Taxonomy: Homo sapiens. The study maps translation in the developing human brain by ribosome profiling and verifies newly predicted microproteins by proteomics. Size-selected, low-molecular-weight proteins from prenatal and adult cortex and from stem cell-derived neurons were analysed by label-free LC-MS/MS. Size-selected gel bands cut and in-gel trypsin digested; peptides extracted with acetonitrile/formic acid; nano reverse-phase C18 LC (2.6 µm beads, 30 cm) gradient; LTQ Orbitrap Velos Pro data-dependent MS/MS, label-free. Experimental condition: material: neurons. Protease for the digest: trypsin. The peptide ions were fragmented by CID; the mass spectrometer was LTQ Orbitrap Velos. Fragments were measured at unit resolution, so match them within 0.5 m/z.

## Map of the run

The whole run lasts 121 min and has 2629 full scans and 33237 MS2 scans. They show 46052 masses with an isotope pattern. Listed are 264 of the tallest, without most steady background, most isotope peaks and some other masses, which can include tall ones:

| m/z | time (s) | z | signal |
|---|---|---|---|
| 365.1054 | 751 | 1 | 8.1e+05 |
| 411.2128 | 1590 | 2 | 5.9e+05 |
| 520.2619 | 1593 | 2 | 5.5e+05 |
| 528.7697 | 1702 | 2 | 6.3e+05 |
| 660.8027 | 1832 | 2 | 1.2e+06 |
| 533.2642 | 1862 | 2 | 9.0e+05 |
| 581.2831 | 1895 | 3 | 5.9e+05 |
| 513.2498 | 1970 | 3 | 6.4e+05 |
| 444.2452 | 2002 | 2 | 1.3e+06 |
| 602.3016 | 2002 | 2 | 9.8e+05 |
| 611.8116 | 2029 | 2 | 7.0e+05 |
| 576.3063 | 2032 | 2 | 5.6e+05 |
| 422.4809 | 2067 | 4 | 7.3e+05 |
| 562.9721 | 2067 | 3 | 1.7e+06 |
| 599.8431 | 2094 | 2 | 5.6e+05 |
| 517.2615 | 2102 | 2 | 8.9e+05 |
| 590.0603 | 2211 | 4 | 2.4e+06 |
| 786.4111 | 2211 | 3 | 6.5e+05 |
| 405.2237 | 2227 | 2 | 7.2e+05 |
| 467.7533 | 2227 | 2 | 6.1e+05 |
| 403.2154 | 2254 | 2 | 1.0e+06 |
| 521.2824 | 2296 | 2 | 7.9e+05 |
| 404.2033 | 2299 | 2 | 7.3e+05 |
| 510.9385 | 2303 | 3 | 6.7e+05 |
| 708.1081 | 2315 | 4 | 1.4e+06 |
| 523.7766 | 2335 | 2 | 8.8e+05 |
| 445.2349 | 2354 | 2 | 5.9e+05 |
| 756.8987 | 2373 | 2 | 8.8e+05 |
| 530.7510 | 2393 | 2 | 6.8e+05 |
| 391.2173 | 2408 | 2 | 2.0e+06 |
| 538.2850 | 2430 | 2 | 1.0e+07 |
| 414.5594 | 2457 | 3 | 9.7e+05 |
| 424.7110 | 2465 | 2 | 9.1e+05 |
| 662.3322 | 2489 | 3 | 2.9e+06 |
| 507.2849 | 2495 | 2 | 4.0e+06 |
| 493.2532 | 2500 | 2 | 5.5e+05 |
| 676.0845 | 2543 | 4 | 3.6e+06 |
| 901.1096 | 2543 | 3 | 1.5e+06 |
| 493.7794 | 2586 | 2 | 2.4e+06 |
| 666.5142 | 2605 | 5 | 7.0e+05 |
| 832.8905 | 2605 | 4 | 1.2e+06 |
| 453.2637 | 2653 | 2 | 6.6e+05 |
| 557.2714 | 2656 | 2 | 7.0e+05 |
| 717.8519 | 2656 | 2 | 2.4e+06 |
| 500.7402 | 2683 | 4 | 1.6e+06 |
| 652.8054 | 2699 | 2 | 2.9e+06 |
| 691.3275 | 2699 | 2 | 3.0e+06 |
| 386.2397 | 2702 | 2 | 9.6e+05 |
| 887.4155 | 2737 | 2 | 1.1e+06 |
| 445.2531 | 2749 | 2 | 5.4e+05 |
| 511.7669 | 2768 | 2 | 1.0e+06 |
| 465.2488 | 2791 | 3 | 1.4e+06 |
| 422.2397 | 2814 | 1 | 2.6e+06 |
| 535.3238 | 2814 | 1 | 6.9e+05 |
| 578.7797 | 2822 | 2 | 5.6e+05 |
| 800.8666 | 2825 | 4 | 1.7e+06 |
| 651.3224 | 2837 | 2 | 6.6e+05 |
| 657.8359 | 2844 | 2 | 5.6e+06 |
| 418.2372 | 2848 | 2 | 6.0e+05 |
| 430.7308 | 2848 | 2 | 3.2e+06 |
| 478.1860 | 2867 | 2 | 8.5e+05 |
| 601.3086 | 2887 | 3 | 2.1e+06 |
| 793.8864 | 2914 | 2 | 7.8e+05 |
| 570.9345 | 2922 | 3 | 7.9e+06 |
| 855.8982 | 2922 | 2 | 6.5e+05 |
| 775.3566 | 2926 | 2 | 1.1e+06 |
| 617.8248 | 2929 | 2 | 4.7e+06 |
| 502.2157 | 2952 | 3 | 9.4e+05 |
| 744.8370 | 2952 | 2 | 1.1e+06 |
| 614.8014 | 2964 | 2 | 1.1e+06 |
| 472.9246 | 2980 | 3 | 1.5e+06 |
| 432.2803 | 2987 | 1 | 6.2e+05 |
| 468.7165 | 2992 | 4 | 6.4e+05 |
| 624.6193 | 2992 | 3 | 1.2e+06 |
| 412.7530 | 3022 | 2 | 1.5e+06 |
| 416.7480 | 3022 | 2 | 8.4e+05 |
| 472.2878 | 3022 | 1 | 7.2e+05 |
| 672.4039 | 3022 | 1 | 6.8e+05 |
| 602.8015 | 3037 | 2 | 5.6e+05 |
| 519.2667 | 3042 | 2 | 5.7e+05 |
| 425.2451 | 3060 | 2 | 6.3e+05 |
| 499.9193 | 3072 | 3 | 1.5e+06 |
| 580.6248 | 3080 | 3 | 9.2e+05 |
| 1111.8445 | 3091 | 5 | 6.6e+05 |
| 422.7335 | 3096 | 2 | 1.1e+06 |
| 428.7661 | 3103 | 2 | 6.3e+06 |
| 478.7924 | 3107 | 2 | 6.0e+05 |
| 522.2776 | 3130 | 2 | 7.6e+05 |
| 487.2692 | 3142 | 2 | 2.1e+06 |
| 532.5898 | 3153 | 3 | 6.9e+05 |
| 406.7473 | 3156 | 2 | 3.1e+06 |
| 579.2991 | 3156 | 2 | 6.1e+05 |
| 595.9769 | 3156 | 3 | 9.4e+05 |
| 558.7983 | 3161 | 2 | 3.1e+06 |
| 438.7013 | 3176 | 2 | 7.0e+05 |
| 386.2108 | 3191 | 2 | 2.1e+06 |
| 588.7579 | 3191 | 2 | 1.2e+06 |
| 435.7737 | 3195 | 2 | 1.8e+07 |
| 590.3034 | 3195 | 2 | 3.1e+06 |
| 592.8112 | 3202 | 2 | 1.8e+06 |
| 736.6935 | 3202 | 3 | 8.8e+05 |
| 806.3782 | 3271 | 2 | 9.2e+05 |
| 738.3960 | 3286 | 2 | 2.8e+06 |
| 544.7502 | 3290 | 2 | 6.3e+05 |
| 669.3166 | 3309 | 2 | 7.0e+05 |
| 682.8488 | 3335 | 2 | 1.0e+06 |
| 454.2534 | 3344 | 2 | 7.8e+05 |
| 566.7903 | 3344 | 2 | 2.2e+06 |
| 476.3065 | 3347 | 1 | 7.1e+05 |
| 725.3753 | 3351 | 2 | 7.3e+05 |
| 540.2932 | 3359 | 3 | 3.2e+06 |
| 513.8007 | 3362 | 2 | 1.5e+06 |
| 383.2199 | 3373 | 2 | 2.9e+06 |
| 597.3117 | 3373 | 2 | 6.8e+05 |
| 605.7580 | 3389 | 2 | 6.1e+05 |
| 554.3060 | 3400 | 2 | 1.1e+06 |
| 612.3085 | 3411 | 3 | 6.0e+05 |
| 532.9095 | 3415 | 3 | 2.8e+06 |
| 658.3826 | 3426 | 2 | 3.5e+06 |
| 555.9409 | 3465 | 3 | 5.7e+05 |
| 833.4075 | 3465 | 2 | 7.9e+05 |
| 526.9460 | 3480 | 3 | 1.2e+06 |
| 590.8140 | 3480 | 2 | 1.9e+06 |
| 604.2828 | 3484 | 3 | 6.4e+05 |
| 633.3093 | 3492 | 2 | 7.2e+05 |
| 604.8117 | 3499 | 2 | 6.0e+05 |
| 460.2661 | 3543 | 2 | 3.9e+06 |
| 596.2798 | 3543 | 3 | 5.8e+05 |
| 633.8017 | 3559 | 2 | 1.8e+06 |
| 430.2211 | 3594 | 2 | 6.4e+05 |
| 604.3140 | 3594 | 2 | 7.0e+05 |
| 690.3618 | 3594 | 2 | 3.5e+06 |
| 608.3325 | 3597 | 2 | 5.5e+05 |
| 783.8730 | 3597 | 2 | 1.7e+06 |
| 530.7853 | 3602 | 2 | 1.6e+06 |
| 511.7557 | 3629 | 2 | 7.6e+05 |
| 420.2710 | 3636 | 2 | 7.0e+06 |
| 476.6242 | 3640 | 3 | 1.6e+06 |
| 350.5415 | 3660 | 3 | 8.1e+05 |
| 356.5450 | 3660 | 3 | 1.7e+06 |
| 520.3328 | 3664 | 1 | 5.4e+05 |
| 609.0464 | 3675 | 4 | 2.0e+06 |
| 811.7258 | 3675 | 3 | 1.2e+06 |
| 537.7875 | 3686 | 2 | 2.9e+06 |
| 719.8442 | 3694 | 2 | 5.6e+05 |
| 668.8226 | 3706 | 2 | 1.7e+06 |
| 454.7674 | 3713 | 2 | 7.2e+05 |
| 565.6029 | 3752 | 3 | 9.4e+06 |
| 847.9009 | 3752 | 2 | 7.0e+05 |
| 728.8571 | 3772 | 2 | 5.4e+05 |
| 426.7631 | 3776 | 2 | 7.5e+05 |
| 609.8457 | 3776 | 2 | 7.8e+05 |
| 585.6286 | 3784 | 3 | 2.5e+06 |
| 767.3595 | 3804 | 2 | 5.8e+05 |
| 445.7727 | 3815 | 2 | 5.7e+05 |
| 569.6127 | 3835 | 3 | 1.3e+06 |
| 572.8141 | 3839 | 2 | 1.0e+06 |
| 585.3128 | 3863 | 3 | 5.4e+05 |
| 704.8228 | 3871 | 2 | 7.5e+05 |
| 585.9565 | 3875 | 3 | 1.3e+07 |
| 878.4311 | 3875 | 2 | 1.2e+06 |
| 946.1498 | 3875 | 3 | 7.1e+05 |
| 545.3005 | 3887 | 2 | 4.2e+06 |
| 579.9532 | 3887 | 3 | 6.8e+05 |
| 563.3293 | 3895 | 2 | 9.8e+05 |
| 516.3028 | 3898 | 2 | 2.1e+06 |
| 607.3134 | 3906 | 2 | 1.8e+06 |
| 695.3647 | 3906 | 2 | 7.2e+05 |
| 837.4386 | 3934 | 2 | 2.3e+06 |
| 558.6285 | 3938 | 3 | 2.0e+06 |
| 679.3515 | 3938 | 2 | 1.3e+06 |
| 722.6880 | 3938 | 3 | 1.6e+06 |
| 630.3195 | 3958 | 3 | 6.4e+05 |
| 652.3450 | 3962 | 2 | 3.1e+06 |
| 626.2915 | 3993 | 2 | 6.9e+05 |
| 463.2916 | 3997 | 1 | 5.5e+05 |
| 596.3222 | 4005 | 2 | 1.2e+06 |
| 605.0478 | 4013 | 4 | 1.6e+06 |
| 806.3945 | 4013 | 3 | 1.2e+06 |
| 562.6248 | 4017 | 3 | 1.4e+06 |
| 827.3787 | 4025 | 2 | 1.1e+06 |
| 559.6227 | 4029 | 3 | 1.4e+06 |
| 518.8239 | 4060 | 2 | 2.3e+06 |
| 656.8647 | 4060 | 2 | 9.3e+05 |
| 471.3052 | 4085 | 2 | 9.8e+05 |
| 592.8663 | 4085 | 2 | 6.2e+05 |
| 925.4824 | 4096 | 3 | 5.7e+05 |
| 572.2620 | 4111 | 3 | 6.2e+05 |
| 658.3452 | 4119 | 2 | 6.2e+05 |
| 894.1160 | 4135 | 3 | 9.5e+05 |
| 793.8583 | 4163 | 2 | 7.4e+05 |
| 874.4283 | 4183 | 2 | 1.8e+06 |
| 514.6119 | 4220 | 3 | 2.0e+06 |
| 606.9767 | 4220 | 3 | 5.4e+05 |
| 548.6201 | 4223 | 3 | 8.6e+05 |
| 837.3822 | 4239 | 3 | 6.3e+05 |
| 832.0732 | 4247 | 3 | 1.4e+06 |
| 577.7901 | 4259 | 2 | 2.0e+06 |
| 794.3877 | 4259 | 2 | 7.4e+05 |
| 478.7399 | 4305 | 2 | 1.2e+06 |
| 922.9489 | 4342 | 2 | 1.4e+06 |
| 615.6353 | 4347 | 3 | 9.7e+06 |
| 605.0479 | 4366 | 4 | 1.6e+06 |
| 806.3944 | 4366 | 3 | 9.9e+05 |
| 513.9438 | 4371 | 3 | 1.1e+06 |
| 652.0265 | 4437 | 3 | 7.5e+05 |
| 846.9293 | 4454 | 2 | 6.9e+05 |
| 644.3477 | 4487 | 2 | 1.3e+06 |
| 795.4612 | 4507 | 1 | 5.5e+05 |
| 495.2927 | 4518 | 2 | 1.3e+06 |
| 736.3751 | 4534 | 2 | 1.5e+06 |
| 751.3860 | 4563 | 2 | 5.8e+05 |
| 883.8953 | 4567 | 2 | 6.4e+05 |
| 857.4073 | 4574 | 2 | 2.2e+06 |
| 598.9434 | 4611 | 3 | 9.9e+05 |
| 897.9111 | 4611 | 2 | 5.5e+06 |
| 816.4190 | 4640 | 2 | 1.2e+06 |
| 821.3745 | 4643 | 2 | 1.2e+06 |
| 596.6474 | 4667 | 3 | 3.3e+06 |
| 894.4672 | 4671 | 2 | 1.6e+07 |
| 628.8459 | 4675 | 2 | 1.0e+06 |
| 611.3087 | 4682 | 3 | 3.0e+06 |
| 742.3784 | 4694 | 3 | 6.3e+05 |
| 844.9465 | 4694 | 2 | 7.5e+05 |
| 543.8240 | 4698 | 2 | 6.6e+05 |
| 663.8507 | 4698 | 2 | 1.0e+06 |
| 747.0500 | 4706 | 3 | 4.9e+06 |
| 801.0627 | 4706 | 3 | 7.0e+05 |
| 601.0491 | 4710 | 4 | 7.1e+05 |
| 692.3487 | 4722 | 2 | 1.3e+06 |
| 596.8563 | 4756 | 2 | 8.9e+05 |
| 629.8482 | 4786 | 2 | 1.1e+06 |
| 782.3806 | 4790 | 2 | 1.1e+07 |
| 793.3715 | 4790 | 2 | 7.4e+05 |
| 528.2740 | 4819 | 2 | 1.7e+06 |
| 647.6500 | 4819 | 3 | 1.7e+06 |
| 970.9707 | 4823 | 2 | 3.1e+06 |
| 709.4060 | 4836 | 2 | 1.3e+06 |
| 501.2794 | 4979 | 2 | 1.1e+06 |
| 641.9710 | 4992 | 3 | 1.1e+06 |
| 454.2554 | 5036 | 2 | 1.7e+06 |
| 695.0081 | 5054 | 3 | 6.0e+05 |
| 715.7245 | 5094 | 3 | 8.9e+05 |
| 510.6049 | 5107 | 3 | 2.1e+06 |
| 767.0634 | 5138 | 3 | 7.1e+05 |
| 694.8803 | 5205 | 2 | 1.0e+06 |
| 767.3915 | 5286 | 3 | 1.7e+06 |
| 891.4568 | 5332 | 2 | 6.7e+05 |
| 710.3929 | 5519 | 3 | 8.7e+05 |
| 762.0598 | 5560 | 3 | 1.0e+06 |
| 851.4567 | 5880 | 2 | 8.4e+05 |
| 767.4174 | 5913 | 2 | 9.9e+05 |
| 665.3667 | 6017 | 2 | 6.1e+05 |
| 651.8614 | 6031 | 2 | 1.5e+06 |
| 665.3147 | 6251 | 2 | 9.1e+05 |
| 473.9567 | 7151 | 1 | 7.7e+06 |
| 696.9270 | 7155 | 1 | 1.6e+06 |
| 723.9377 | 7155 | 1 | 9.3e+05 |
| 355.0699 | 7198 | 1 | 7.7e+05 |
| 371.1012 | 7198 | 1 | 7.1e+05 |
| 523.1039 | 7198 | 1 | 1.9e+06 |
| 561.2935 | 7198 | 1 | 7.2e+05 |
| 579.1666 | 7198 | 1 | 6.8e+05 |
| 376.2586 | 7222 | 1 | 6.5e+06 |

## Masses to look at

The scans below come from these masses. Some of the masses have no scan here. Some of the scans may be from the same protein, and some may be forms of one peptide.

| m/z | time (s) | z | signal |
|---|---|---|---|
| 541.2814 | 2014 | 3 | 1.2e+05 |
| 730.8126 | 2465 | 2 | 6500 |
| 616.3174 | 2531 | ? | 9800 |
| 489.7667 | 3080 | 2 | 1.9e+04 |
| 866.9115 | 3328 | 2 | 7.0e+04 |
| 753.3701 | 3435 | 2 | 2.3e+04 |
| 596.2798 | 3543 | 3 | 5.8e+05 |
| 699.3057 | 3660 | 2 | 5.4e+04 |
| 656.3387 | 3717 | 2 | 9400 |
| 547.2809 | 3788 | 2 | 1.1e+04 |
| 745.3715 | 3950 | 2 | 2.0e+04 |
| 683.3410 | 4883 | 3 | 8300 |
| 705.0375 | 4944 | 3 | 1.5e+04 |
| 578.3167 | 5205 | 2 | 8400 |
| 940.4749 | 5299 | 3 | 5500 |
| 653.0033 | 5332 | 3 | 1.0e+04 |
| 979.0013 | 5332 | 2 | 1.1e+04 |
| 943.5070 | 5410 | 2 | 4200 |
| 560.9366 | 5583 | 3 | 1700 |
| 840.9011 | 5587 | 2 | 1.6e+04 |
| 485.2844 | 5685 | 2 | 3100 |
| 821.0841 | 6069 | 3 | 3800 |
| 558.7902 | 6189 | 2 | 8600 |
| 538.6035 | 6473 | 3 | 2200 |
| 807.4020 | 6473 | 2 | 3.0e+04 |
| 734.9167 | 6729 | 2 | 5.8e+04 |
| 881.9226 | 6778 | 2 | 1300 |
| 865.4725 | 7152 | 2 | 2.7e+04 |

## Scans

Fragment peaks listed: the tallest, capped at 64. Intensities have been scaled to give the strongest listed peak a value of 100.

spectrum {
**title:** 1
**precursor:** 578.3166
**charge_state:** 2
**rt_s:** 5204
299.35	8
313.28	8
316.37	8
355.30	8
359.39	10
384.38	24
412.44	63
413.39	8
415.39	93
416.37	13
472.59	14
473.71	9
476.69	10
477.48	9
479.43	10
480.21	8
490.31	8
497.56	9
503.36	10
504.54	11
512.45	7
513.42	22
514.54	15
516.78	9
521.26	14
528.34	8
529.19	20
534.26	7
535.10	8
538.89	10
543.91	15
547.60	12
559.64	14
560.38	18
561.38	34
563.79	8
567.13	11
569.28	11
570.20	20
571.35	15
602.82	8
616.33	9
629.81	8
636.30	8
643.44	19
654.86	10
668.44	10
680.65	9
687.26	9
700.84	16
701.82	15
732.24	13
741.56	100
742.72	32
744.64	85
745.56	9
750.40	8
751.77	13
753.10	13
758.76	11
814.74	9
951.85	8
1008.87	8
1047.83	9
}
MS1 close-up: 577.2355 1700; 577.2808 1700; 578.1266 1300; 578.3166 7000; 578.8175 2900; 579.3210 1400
Proposed peptides:
  GIAAVTDIPLGE - 99%
Fragment assignments:
ion	m/z
b4+	313.28
a5+	384.38
b5+	412.44
b5+ isotope	413.39
y4+	415.39
y4+ isotope	416.37
b6+	513.42
y5+	528.34
y6+	643.44
b8+	741.56
b8+ isotope	742.72
y7+	744.64
y7+ isotope	745.56
b10+	951.85
b11+	1008.87

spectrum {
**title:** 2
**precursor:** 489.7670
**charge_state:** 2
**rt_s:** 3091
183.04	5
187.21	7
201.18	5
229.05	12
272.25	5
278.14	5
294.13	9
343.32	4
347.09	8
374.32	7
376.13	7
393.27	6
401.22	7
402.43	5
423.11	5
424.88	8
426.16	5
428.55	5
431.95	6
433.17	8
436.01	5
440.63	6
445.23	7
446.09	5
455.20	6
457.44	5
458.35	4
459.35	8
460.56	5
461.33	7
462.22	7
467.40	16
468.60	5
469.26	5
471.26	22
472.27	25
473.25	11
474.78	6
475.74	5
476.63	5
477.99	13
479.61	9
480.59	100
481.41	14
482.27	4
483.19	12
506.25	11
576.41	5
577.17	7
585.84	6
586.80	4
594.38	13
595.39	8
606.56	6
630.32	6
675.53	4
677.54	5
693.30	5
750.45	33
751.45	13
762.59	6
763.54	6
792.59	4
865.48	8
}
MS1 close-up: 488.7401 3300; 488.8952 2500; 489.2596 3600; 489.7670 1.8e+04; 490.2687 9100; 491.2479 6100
Proposed peptides:
  LDGSNVVFK - 98%
Fragment assignments:
ion	m/z
a2+	201.18
b2+	229.05
y2+	294.13
y3+	393.27
b5-H2O+	469.26
parent-H2O++	480.59
y6+	693.30
y7+	750.45
y7+ isotope	751.45
y8+	865.48

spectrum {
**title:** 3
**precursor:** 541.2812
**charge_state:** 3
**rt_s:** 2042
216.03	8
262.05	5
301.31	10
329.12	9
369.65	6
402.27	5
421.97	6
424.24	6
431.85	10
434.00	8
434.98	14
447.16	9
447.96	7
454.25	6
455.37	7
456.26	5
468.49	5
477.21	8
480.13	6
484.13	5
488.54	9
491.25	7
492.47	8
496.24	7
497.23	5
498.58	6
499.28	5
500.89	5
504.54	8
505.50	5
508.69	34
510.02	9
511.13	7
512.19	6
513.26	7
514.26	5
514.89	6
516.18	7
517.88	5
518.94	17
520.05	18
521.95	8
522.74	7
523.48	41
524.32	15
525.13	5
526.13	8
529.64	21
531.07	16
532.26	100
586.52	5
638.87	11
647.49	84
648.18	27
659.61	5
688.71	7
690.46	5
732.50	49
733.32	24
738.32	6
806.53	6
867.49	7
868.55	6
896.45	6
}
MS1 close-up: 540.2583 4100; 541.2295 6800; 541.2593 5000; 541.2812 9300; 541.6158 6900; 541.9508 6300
Proposed peptides:
  SAGLPSHSSVISQHSK - 80%
  something else - 20%
Fragment assignments:
ion	m/z
b4+	329.12
y4+	499.28
b11-H2O++	510.02
b6+	513.26
b11++	518.94
y12++	647.49
y14++	732.50
b15++	738.32

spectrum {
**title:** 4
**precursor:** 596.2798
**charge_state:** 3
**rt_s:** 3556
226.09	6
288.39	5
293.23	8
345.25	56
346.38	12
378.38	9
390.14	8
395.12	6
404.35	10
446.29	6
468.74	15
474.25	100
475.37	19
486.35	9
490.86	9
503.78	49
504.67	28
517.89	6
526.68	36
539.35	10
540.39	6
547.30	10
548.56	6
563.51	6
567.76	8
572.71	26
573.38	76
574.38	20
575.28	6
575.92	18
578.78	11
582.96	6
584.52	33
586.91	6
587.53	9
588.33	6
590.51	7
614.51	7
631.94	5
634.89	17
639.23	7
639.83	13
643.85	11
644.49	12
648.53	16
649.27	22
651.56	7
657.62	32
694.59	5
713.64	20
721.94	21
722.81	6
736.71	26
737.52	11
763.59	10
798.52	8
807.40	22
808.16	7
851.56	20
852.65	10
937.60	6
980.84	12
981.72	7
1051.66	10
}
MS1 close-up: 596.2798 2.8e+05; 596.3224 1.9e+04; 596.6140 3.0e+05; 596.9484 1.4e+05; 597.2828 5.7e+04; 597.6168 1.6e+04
Proposed peptides:
  NKDQGTYEDYVEGLR - 99%
Fragment assignments:
ion	m/z
y2+	288.39
y3+	345.25
b7++	404.35
b8++	468.74
y4+	474.25
y4+ isotope	475.37
b4+	486.35
y8++	490.86
b9++	526.68
y9-H2O++	563.51
y9++	572.71
y5+	573.38
y5+ isotope	574.38
parent-H2O+++	590.51
b6+	644.49
b11-H2O++	648.53
y11++	651.56
b11++	657.62
b12++	721.94
y6+	736.71
y6+ isotope	737.52
b7+	807.40
y7+	851.56
y7+ isotope	852.65
b9+	1051.66

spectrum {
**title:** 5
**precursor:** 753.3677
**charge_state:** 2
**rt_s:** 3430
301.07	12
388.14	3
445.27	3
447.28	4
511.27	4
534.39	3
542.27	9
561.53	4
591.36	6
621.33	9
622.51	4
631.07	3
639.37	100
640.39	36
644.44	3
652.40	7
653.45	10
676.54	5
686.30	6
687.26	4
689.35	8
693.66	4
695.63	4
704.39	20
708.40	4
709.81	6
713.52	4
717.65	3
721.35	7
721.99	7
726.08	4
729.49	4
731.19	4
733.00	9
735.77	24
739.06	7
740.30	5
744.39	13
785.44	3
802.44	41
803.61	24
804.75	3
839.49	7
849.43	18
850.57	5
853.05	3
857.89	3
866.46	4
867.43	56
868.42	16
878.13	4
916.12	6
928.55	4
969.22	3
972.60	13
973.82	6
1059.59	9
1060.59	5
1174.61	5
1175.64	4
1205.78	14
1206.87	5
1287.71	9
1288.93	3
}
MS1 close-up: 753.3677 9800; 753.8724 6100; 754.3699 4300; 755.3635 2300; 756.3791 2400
Proposed peptides:
  AM(ox)LDSGIYPPGSPGK - 99%
Fragment assignments:
ion	m/z
y3+	301.07
y4+	388.14
y5+	445.27
b4+	447.28
b5+	534.39
y6+	542.27
b6+	591.36
y7-H2O+	621.33
y7-H2O+ isotope	622.51
y7+	639.37
y7+ isotope	640.39
y13++	644.44
b7-H2O+	686.30
b7-H2O+ isotope	687.26
b7+	704.39
parent-H2O++	744.39
y8-NH3+	785.44
y8+	802.44
y8+ isotope	803.61
b8-H2O+	849.43
b8-H2O+ isotope	850.57
b8+	867.43
b8+ isotope	868.42
y10+	972.60
y11+	1059.59
y11+ isotope	1060.59
y12+	1174.61
y12+ isotope	1175.64
b12+	1205.78
b12+ isotope	1206.87
y13+	1287.71

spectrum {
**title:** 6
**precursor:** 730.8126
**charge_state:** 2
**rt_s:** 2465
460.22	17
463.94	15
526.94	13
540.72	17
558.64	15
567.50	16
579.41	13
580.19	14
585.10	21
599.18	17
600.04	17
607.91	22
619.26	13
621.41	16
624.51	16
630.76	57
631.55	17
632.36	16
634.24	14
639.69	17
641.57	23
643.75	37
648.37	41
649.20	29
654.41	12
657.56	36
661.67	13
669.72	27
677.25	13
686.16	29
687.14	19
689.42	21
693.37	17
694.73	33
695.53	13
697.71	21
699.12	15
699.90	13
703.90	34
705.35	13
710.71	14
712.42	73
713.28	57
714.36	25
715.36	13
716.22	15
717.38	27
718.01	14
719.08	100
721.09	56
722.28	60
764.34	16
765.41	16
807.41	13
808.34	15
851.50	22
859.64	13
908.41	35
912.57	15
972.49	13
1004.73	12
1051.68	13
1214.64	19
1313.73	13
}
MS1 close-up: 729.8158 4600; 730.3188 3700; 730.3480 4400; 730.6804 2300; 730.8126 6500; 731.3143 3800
Proposed peptides:
  NKDQGTYEDYVE - 25%
  something else - 75%
Fragment assignments:
ion	m/z
y5+	654.41
b11++	657.56
parent-H2O++	722.28
b7+	807.41
b10+	1214.64
b11+	1313.73

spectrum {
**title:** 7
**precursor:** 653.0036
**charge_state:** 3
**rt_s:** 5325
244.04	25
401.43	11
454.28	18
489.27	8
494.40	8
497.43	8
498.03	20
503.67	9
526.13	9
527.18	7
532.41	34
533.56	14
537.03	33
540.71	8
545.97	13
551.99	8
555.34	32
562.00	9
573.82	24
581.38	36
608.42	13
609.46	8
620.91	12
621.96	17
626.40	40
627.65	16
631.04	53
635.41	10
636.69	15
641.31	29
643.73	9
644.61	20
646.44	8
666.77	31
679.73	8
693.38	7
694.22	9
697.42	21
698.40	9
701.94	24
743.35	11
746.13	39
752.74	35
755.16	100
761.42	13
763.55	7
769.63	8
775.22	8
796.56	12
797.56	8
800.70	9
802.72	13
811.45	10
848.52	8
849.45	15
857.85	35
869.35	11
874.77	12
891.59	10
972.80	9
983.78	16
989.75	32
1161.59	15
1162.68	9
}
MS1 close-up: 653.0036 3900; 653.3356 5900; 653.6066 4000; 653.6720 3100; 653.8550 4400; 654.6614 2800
Proposed peptides:
  GTDEC(pam)AIESIAVAATPIPK - 90%
Fragment assignments:
ion	m/z
y2+	244.04
y4+	454.28
b9++	489.27
b10-H2O++	537.03
b10++	545.97
y5+	555.34
b11++	581.38
b12-H2O++	621.96
y6+	626.40
b12++	631.04
b13++	666.77
y7+	697.42
y7+ isotope	698.40
b14++	701.94
b7-H2O+ or b15-H2O++	743.35
b15++	752.74
b7+	761.42
y8+	796.56
y8+ isotope	797.56
b17-H2O++	848.52
b17++	857.85
b11+	1161.59
b11+ isotope	1162.68

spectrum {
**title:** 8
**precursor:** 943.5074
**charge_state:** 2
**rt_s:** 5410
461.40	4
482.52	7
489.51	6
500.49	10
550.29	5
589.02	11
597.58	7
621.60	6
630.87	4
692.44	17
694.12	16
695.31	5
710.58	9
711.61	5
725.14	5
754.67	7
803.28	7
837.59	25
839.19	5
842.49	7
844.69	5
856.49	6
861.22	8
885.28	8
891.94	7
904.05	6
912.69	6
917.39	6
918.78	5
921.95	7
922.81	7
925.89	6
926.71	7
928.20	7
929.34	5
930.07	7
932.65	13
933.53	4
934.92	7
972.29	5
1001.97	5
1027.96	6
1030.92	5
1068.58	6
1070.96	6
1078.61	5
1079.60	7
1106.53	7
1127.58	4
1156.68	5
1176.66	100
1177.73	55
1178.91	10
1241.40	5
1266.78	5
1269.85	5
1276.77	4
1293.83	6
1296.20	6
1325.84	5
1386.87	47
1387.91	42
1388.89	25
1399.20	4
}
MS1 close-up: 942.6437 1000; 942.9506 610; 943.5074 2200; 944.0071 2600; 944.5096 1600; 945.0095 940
Proposed peptides:
  VLASEPIPFSDLQQVSR - 99%
Fragment assignments:
ion	m/z
b5-H2O+	482.52
y4+	489.51
b5+	500.49
y10++	589.02
b6+	597.58
b7-H2O+	692.44
y12++	694.12
b7+	710.58
b7+ isotope	711.61
y15++	837.59
a9+	926.71
y8+	932.65
y8+ isotope	933.53
y9+	1079.60
b11+	1156.68
y10+	1176.66
y10+ isotope	1177.73
b12+	1269.85
y12+	1386.87
y12+ isotope	1387.91

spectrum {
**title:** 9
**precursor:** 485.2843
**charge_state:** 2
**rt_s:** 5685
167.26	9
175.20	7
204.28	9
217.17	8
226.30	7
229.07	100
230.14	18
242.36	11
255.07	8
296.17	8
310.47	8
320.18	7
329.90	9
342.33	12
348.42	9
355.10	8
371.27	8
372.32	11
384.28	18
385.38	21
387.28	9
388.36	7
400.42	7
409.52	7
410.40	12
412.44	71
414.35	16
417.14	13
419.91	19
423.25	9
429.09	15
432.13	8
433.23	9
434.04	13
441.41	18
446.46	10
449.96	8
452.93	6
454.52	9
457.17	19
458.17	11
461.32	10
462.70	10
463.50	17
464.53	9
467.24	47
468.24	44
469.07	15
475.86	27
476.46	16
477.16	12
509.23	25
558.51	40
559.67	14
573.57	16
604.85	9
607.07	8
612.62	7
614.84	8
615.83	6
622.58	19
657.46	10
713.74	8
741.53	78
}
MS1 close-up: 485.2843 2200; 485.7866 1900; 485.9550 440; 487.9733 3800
Compared with scan 1, this peptide measures about 186.06 Da lighter. Shared peaks include scan 1's b5+ and b8+. Moved by the same mass: scan 1's y4+ to 229.07 (y2+ here), y5+ to 342.33 (y3+ here), y6+ to 457.17 (y4+ here), y7+ to 558.51 (y5+ here).
Proposed peptides:
  GIAAVTDIPL - 99%
Fragment assignments:
ion	m/z
y2+	229.07
b3+	242.36
y3+	342.33
b5+	412.44
y4+	457.17
parent-H2O++	476.46
y5+	558.51
y5+ isotope	559.67
y6+	657.46
b8+	741.53

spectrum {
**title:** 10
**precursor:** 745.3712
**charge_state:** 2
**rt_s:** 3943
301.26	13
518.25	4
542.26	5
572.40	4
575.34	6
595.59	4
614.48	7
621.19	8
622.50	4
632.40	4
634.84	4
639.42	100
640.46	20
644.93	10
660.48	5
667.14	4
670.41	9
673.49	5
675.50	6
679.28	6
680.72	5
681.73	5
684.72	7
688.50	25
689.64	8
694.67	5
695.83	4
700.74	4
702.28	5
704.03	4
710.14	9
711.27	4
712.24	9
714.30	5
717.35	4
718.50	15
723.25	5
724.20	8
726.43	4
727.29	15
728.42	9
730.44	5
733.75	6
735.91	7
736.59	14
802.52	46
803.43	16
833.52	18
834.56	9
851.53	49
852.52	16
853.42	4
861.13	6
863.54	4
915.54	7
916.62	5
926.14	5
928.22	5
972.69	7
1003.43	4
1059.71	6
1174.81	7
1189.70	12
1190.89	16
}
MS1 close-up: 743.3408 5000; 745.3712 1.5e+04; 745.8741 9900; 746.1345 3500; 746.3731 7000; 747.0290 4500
Compared with scan 5, the neutral mass is about 15.99 Da lighter. The peaks in common include that scan's y3+, y7+, y8+, y10+, y11+ and y12+. Moved by the same mass: scan 5's b5+ to 518.25, b6+ to 575.34, b7+ to 688.50, b8+ to 851.53, b12+ to 1189.70.
Proposed peptides:
  AMLDSGIYPPGSPGK - 99%
Fragment assignments:
ion	m/z
y3+	301.26
b5+	518.25
b6+	575.34
y7-NH3+	622.50
y7+	639.42
y7+ isotope	640.46
a7+	660.48
b7-H2O+	670.41
b7+	688.50
b7+ isotope	689.64
y14++	710.14
parent-H2O++	736.59
y8+	802.52
y8+ isotope	803.43
b8-H2O+	833.52
b8-H2O+ isotope	834.56
b8+	851.53
b8+ isotope	852.52
y9+	915.54
y9+ isotope	916.62
y10+	972.69
y11+	1059.71
y12+	1174.81
b12+	1189.70

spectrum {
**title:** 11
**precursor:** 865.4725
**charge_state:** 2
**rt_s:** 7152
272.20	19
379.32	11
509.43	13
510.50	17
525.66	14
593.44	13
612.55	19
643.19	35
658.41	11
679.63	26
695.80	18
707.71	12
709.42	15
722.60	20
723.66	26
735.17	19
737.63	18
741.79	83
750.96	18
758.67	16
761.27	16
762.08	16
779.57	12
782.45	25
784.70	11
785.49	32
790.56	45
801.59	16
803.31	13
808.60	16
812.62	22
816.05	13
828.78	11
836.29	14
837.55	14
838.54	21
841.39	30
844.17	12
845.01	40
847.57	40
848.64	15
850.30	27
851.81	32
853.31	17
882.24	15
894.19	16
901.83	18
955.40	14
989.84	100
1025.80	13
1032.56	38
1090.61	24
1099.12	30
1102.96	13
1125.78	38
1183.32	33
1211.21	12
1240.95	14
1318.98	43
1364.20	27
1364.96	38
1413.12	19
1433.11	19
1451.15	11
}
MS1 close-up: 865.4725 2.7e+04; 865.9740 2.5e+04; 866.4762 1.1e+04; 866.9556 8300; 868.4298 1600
Against scan 1, the neutral mass is about 574.31 Da heavier. Recurring here: scan 1's b8+. Moved by the same mass: scan 1's y4+ to 989.84 (y9+ here), y5+ to 1102.96 (y10+ here), y7+ to 1318.98 (y12+ here).
Proposed peptides:
  GIAAVTDIPLGEIISFN - 98%
Fragment assignments:
ion	m/z
y5+	593.44
y6+	722.60
b8-H2O+	723.66
b8+	741.79
y7+	779.57
b9+	838.54
y9+	989.84
y10+	1102.96
y12+	1318.98
b14+	1364.20
b15-H2O+	1433.11
b15+	1451.15

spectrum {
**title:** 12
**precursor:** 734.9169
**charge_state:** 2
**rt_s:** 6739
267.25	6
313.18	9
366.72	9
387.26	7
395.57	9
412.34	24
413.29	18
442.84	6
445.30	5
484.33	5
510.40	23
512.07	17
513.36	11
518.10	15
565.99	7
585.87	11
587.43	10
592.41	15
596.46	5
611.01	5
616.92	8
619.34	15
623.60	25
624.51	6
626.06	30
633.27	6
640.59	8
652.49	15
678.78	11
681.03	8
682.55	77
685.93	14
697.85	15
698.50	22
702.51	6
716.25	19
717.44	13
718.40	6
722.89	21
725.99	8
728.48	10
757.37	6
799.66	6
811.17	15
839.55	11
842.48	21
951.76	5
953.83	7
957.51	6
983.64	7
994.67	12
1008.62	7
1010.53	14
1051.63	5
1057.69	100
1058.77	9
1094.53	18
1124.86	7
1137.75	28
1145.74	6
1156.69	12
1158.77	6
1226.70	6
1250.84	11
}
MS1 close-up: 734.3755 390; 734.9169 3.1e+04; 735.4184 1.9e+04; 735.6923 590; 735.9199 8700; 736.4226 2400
Compared with scan 1, this peptide measures about 313.20 Da heavier. Shared peaks include that scan's b4+, b5+, b6+, b10+ and b11+. Shifted by that mass: that scan's y4+ to 728.48 (y7+ here), y7+ to 1057.69 (y10+ here).
Proposed peptides:
  GIAAVTDIPLGEIIS - 99%
Fragment assignments:
ion	m/z
b4+	313.18
b5+	412.34
b6+	513.36
parent-H2O++	725.99
y7+	728.48
b10+	951.76
b11+	1008.62
y10+	1057.69
y10+ isotope	1058.77
b12+	1137.75
y11+	1156.69
b13+	1250.84

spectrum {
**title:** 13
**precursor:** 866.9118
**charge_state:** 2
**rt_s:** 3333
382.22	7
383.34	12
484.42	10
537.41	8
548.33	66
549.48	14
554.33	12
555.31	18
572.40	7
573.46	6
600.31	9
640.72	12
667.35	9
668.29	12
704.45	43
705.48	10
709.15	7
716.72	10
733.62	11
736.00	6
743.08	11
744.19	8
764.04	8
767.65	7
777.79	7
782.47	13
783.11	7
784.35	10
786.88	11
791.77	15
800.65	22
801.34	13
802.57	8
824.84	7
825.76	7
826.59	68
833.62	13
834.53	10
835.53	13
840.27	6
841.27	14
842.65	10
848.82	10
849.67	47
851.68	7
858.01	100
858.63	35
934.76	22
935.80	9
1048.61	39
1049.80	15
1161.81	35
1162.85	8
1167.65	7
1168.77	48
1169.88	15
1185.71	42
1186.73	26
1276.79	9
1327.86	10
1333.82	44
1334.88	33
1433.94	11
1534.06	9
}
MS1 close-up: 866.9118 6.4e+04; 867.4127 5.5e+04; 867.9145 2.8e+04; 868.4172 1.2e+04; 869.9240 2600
Proposed peptides:
  QATVGDINTERPGM(ox)LD - 90%
  QATVGDINTERP(ox)GMLD - 10%
These differ only in where the modification sits.
Fragment assignments (top candidate):
ion	m/z
b4-H2O+	382.22
b4-NH3+	383.34
y5+	548.33
y5+ isotope	549.48
b6-H2O+	554.33
b6-NH3+	555.31
b6+	572.40
b7-H2O+ or y12++	667.35
b7-NH3+	668.29
y6+	704.45
y6+ isotope	705.48
y14++	767.65
b8-NH3+	782.47
b15++	800.65
y7+	833.62
parent-H2O++	858.01
y8+	934.76
y8+ isotope	935.80
y9+	1048.61
y9+ isotope	1049.80
y10+	1161.81
y10+ isotope	1162.85
b11-H2O+	1167.65
b11-NH3+	1168.77
b11-NH3+ isotope	1169.88
b11+	1185.71
b11+ isotope	1186.73
y11+	1276.79
y12+	1333.82
y12+ isotope	1334.88
y14+	1534.06

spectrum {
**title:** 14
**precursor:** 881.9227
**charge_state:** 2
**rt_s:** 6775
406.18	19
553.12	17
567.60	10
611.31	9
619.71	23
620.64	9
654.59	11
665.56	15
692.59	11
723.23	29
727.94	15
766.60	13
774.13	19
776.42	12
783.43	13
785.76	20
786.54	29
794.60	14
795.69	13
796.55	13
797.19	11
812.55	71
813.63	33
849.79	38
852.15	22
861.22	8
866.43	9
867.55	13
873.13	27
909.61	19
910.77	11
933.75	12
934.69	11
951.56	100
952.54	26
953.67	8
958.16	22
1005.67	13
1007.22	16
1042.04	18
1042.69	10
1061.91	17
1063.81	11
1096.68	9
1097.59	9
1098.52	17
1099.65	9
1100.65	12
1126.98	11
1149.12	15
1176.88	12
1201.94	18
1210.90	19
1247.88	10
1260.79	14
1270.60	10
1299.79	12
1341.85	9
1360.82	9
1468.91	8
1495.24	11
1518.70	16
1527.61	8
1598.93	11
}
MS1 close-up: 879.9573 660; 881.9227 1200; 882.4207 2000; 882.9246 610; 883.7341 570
Proposed peptides:
  LPGLLGNFPGPFEEEM(ox) - 99%
Fragment assignments:
ion	m/z
y3-H2O+	406.18
y4+	553.12
b7+	665.56
b8-H2O+	794.60
y6+	797.19
b8+	812.55
b8+ isotope	813.63
parent-H2O++	873.13
b9+	909.61
b9+ isotope	910.77
y8+	951.56
y8+ isotope	952.54
b11+	1063.81
y9+	1098.52
y9+ isotope	1099.65
b12+	1210.90
b14+	1468.91

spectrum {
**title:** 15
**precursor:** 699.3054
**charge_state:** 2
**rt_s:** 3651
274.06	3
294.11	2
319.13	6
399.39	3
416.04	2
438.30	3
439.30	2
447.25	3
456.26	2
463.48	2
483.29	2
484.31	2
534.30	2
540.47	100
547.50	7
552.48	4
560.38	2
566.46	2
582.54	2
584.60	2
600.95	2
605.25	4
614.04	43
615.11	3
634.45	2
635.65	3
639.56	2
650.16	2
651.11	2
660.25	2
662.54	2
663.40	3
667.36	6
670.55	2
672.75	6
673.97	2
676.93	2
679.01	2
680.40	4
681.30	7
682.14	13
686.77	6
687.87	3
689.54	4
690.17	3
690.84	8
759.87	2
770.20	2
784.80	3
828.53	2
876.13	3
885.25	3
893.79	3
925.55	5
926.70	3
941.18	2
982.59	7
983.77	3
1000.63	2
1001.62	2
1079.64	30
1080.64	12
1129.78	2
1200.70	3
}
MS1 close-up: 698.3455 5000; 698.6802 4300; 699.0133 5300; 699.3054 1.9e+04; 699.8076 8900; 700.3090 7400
Proposed peptides:
  GNFPGPFEEEM(ox)K - 99%
Fragment assignments:
ion	m/z
y2+	294.11
b3+	319.13
b4-NH3+	399.39
y7++	463.48
y9++	540.47
y10++	614.04
y5-H2O+	663.40
y5+	681.30
y7+	925.55
y7+ isotope	926.70
y8+	982.59
y8+ isotope	983.77
y9+	1079.64
y9+ isotope	1080.64

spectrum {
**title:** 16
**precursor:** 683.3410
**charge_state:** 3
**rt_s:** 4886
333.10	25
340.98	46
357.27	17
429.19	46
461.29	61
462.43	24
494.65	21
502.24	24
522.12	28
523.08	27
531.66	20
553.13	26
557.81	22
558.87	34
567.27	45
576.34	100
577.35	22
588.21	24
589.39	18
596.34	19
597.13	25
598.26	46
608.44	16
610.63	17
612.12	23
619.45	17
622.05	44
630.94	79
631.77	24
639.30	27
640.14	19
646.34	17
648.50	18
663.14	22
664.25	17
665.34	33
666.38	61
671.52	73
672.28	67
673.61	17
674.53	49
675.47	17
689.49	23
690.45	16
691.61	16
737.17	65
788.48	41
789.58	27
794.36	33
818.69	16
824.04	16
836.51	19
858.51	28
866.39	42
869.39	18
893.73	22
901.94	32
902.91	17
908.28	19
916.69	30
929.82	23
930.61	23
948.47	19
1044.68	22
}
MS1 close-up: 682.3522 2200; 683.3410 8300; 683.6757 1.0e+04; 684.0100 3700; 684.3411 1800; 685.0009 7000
Proposed peptides:
  EAEM(ox)RN(deam)SILAQVLDQSAR - 85%
  something else - 15%
Fragment assignments:
ion	m/z
y3+	333.10
y4+	461.29
y4+ isotope	462.43
y9++	494.65
b9++	531.66
b10++	567.27
y5+	576.34
y5+ isotope	577.35
b11++	630.94
y6+	689.49
b13++	737.17
y7+	788.48
y7+ isotope	789.58
b14++	794.36
b15++	858.51
b16++	901.94
y8+	916.69
b8+	948.47

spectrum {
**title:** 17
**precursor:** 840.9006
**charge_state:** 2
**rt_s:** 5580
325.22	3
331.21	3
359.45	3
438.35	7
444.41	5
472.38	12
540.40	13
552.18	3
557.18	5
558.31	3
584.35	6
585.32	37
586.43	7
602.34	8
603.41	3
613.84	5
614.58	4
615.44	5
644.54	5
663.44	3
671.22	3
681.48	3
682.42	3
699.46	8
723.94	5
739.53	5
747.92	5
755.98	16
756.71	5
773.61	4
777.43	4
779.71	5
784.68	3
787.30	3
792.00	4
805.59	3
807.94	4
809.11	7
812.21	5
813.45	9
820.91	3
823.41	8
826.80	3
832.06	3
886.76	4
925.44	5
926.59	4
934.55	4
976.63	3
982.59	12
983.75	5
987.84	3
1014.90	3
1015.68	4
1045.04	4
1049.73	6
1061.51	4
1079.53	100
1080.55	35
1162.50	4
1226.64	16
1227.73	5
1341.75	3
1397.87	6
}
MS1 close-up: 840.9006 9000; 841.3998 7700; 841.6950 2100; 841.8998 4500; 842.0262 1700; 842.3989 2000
Compared with scan 15, this peptide measures about 283.19 Da heavier. Recurring here: that scan's y7+, y9+ and y9++. Moved by the same mass, divided by the ion's charge: scan 15's b3+ to 602.34 (b6+ here), y10++ to 755.98 (y13++ here).
Proposed peptides:
  GLLGNFPGPFEEEM(ox)K - 99%
Fragment assignments:
ion	m/z
b5-NH3+	438.35
y9++	540.40
y4+	552.18
b6-H2O+	584.35
b6-NH3+	585.32
b6-NH3+ isotope	586.43
b6+	602.34
b6+ isotope	603.41
b7+	699.46
b8-NH3+	739.53
y13++	755.98
y7+	925.44
y7+ isotope	926.59
y8+ or b10-H2O+	982.59
y9-H2O+	1061.51
y9+	1079.53
y9+ isotope	1080.55
y10+	1226.64
y10+ isotope	1227.73

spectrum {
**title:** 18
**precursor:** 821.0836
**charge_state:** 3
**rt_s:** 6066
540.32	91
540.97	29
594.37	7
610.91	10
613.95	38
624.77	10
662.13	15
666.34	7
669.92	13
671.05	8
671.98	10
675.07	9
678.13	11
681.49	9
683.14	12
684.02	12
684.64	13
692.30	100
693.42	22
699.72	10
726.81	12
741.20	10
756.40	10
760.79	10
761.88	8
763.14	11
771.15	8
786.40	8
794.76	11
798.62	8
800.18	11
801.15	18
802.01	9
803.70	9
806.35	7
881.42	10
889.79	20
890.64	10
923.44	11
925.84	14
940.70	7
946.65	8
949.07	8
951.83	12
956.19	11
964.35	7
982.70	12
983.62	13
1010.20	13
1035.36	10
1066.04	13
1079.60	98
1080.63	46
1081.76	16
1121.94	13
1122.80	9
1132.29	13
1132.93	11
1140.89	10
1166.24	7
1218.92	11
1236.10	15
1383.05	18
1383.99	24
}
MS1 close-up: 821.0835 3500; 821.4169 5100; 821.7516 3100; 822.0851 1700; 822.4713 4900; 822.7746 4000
Relative to scan 17, the neutral mass is about 780.44 Da heavier. Shared peaks include scan 17's y7+, y9+ and y9++. Shifted by that mass: that scan's b6+ to 1383.05 (b13+ here).
Proposed peptides:
  VVDEKLPGLLGNFPGPFEEEM(ox)K - 98%
Fragment assignments:
ion	m/z
y9++	540.32
y10++	613.95
y5+	681.49
b6+	684.64
b13++	692.30
y12++	699.72
y16++	889.79
y7+	925.84
b9+	951.83
y8+	982.70
y18++	1010.20
y9+	1079.60
y9+ isotope	1080.63
b11+	1121.94
b11+ isotope	1122.80
y20++	1132.29
b12+	1236.10
b13+	1383.05

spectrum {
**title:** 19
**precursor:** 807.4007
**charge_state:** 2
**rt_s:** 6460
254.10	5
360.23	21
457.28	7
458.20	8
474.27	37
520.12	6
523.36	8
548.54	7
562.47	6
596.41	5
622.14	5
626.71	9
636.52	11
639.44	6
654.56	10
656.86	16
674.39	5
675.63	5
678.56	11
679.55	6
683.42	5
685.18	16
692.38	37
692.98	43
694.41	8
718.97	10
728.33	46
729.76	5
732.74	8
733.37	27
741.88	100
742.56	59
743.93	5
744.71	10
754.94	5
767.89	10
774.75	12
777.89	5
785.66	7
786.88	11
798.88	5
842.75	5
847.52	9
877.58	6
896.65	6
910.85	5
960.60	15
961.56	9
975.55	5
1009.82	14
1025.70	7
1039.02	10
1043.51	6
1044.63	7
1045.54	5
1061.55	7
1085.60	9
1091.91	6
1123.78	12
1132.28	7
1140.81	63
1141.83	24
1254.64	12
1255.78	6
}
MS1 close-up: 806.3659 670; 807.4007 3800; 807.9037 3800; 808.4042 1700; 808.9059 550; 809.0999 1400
Proposed peptides:
  DPFNPFELTNHAVL - 99%
Fragment assignments:
ion	m/z
b3+	360.23
b4-NH3+	457.28
b4+	474.27
y6-H2O+	636.52
y6+	654.56
b12++ or y12-H2O++	692.38
b13++	741.88
b7+	847.52
y8+	896.65
b8+	960.60
b8+ isotope	961.56
y9-H2O+	1025.70
b9-NH3+	1044.63
b9-NH3+ isotope	1045.54
b9+	1061.55
y10-NH3+	1123.78
y10+	1140.81
y10+ isotope	1141.83
y11+	1254.64
y11+ isotope	1255.78

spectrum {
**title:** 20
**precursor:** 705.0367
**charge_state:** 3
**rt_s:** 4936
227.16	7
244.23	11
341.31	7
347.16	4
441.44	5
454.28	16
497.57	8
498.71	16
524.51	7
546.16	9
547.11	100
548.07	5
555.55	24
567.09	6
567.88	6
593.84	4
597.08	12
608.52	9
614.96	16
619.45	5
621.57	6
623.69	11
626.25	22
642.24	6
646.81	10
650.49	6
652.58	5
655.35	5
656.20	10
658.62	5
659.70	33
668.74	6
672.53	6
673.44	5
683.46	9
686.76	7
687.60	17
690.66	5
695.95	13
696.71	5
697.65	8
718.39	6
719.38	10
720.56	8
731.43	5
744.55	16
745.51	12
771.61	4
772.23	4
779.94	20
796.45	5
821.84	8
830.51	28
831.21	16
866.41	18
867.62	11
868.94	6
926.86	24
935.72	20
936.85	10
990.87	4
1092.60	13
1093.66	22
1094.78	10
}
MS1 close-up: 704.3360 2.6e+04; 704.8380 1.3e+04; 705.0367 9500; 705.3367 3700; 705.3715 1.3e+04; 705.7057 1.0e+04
Against scan 7, this peptide measures about 156.10 Da heavier. Recurring here: scan 7's y2+, y4+, y5+, y6+, y7+ and y8+. Moved by the same mass, divided by the ion's charge: that scan's b10++ to 623.69 (b11++ here), b11++ to 659.70 (b12++ here), b13++ to 744.55 (b14++ here), b14++ to 779.94 (b15++ here), b15++ to 830.51 (b16++ here).
Proposed peptides:
  RGTDEC(pam)AIESIAVAATPIPK - 99%
Fragment assignments:
ion	m/z
y2-NH3+	227.16
y2+	244.23
y4+	454.28
y5+	555.55
y6-H2O+	608.52
b11-H2O++	614.96
b11++	623.69
y6+	626.25
y13++	655.35
b12++	659.70
y7+	697.65
b14++	744.55
b15++	779.94
y8+	796.45
b16++	830.51
b18++	935.72

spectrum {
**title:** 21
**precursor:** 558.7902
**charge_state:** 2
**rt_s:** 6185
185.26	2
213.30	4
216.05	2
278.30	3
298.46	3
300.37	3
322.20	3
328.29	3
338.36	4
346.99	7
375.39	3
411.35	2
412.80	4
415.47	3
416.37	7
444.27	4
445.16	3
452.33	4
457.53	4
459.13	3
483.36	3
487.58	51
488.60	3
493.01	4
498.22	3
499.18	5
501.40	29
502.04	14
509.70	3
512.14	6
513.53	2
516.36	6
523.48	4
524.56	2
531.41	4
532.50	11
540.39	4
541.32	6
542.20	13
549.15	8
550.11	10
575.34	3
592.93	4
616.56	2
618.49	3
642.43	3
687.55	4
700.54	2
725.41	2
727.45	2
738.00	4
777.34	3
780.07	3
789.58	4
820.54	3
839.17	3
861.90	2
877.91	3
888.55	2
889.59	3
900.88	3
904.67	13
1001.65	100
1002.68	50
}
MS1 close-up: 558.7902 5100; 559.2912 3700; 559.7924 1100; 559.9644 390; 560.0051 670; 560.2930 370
Proposed peptides:
  VLDFEHFLP - 99%
Fragment assignments:
ion	m/z
a2+	185.26
b2+	213.30
a3+	300.37
b3+	328.29
b8++	501.40
y4+	513.53
parent-H2O++	550.11
y5+	642.43
y6+	789.58
b7+	888.55
y7+	904.67
b8+	1001.65
b8+ isotope	1002.68

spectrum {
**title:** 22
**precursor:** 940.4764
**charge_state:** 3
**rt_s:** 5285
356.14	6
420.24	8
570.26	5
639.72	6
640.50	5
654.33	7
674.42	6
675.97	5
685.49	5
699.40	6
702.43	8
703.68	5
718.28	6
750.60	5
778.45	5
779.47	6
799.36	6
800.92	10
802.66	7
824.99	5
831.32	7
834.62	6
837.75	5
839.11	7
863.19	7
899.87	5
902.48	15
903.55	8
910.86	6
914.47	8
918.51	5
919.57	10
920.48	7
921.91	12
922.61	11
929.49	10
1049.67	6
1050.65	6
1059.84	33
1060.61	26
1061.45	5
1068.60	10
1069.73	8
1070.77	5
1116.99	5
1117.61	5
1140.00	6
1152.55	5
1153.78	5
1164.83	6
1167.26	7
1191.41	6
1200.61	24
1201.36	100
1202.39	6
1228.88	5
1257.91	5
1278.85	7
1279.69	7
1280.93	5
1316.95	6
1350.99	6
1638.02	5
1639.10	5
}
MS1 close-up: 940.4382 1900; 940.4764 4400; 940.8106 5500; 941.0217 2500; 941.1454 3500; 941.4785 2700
Proposed peptides:
  FSANPANPAILSEASAPIPHDGNLYPR - 90%
Fragment assignments:
ion	m/z
b4+	420.24
b6-H2O+	570.26
b7+	702.43
b8+	799.36
y23+++	800.92
y7+	834.62
y20++	1059.84
y9+	1068.60
y9+ isotope	1069.73
y23++	1200.61
y24++	1257.91
y11+	1278.85

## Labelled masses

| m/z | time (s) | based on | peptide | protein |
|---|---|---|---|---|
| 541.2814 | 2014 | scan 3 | SAGLPSHSSVISQHSK (uncertain) | KGD4, if the peptide is right |
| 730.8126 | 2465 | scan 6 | NKDQGTYEDYVE (only a guess) | MYL6, if the peptide is right |
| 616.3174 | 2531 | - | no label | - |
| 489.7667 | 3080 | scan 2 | LDGSNVVFK | PFDN6 |
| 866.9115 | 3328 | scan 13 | QATVGDINTERPGM(ox)LD (site uncertain) | DBI |
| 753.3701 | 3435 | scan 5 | AM(ox)LDSGIYPPGSPGK | SNAPIN |
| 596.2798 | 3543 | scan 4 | NKDQGTYEDYVEGLR | MYL6 |
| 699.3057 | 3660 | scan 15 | GNFPGPFEEEM(ox)K | ASAH1 |
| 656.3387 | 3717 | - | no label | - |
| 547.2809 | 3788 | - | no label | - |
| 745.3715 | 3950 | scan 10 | AMLDSGIYPPGSPGK | SNAPIN |
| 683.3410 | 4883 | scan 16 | EAEM(ox)RN(deam)SILAQVLDQSAR | PDCD5 |
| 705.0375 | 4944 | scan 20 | RGTDEC(pam)AIESIAVAATPIPK | CTSC |
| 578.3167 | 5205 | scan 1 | GIAAVTDIPLGE | ASAH1 |
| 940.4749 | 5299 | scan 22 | FSANPANPAILSEASAPIPHDGNLYPR | SDCBP |
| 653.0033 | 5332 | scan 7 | GTDEC(pam)AIESIAVAATPIPK | CTSC |
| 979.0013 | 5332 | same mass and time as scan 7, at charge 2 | GTDEC(pam)AIESIAVAATPIPK | CTSC |
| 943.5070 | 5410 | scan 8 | VLASEPIPFSDLQQVSR | LAMTOR1 |
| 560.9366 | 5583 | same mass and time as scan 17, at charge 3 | GLLGNFPGPFEEEM(ox)K | ASAH1 |
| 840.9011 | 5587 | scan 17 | GLLGNFPGPFEEEM(ox)K | ASAH1 |
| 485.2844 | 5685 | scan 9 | GIAAVTDIPL | ASAH1 |
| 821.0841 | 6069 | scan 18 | VVDEKLPGLLGNFPGPFEEEM(ox)K | ASAH1 |
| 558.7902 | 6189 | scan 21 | VLDFEHFLP | MYL6 |
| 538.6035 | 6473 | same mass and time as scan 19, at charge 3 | DPFNPFELTNHAVL | CTSC |
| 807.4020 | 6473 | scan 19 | DPFNPFELTNHAVL | CTSC |
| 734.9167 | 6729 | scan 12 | GIAAVTDIPLGEIIS | ASAH1 |
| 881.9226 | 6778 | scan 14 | LPGLLGNFPGPFEEEM(ox) | ASAH1 |
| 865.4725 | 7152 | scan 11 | GIAAVTDIPLGEIISFN | ASAH1 |

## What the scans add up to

- Scans 1, 9, 11, 12, 14, 15, 17 and 18: 8 peptides of Acid ceramidase (ASAH1, Q13510). These scans cover residues 96-134 of its 395 residues.
- Scans 4 and 21: 2 peptides of Myosin light polypeptide 6 (MYL6, P60660). These scans cover residues 64-72 and 80-94 of its 151 residues. Scan 6 may belong here too.
- Scans 7, 19 and 20: 3 peptides of Dipeptidyl peptidase 1 (CTSC, P53634). These scans cover residues 395-408 and 443-462 of its 463 residues.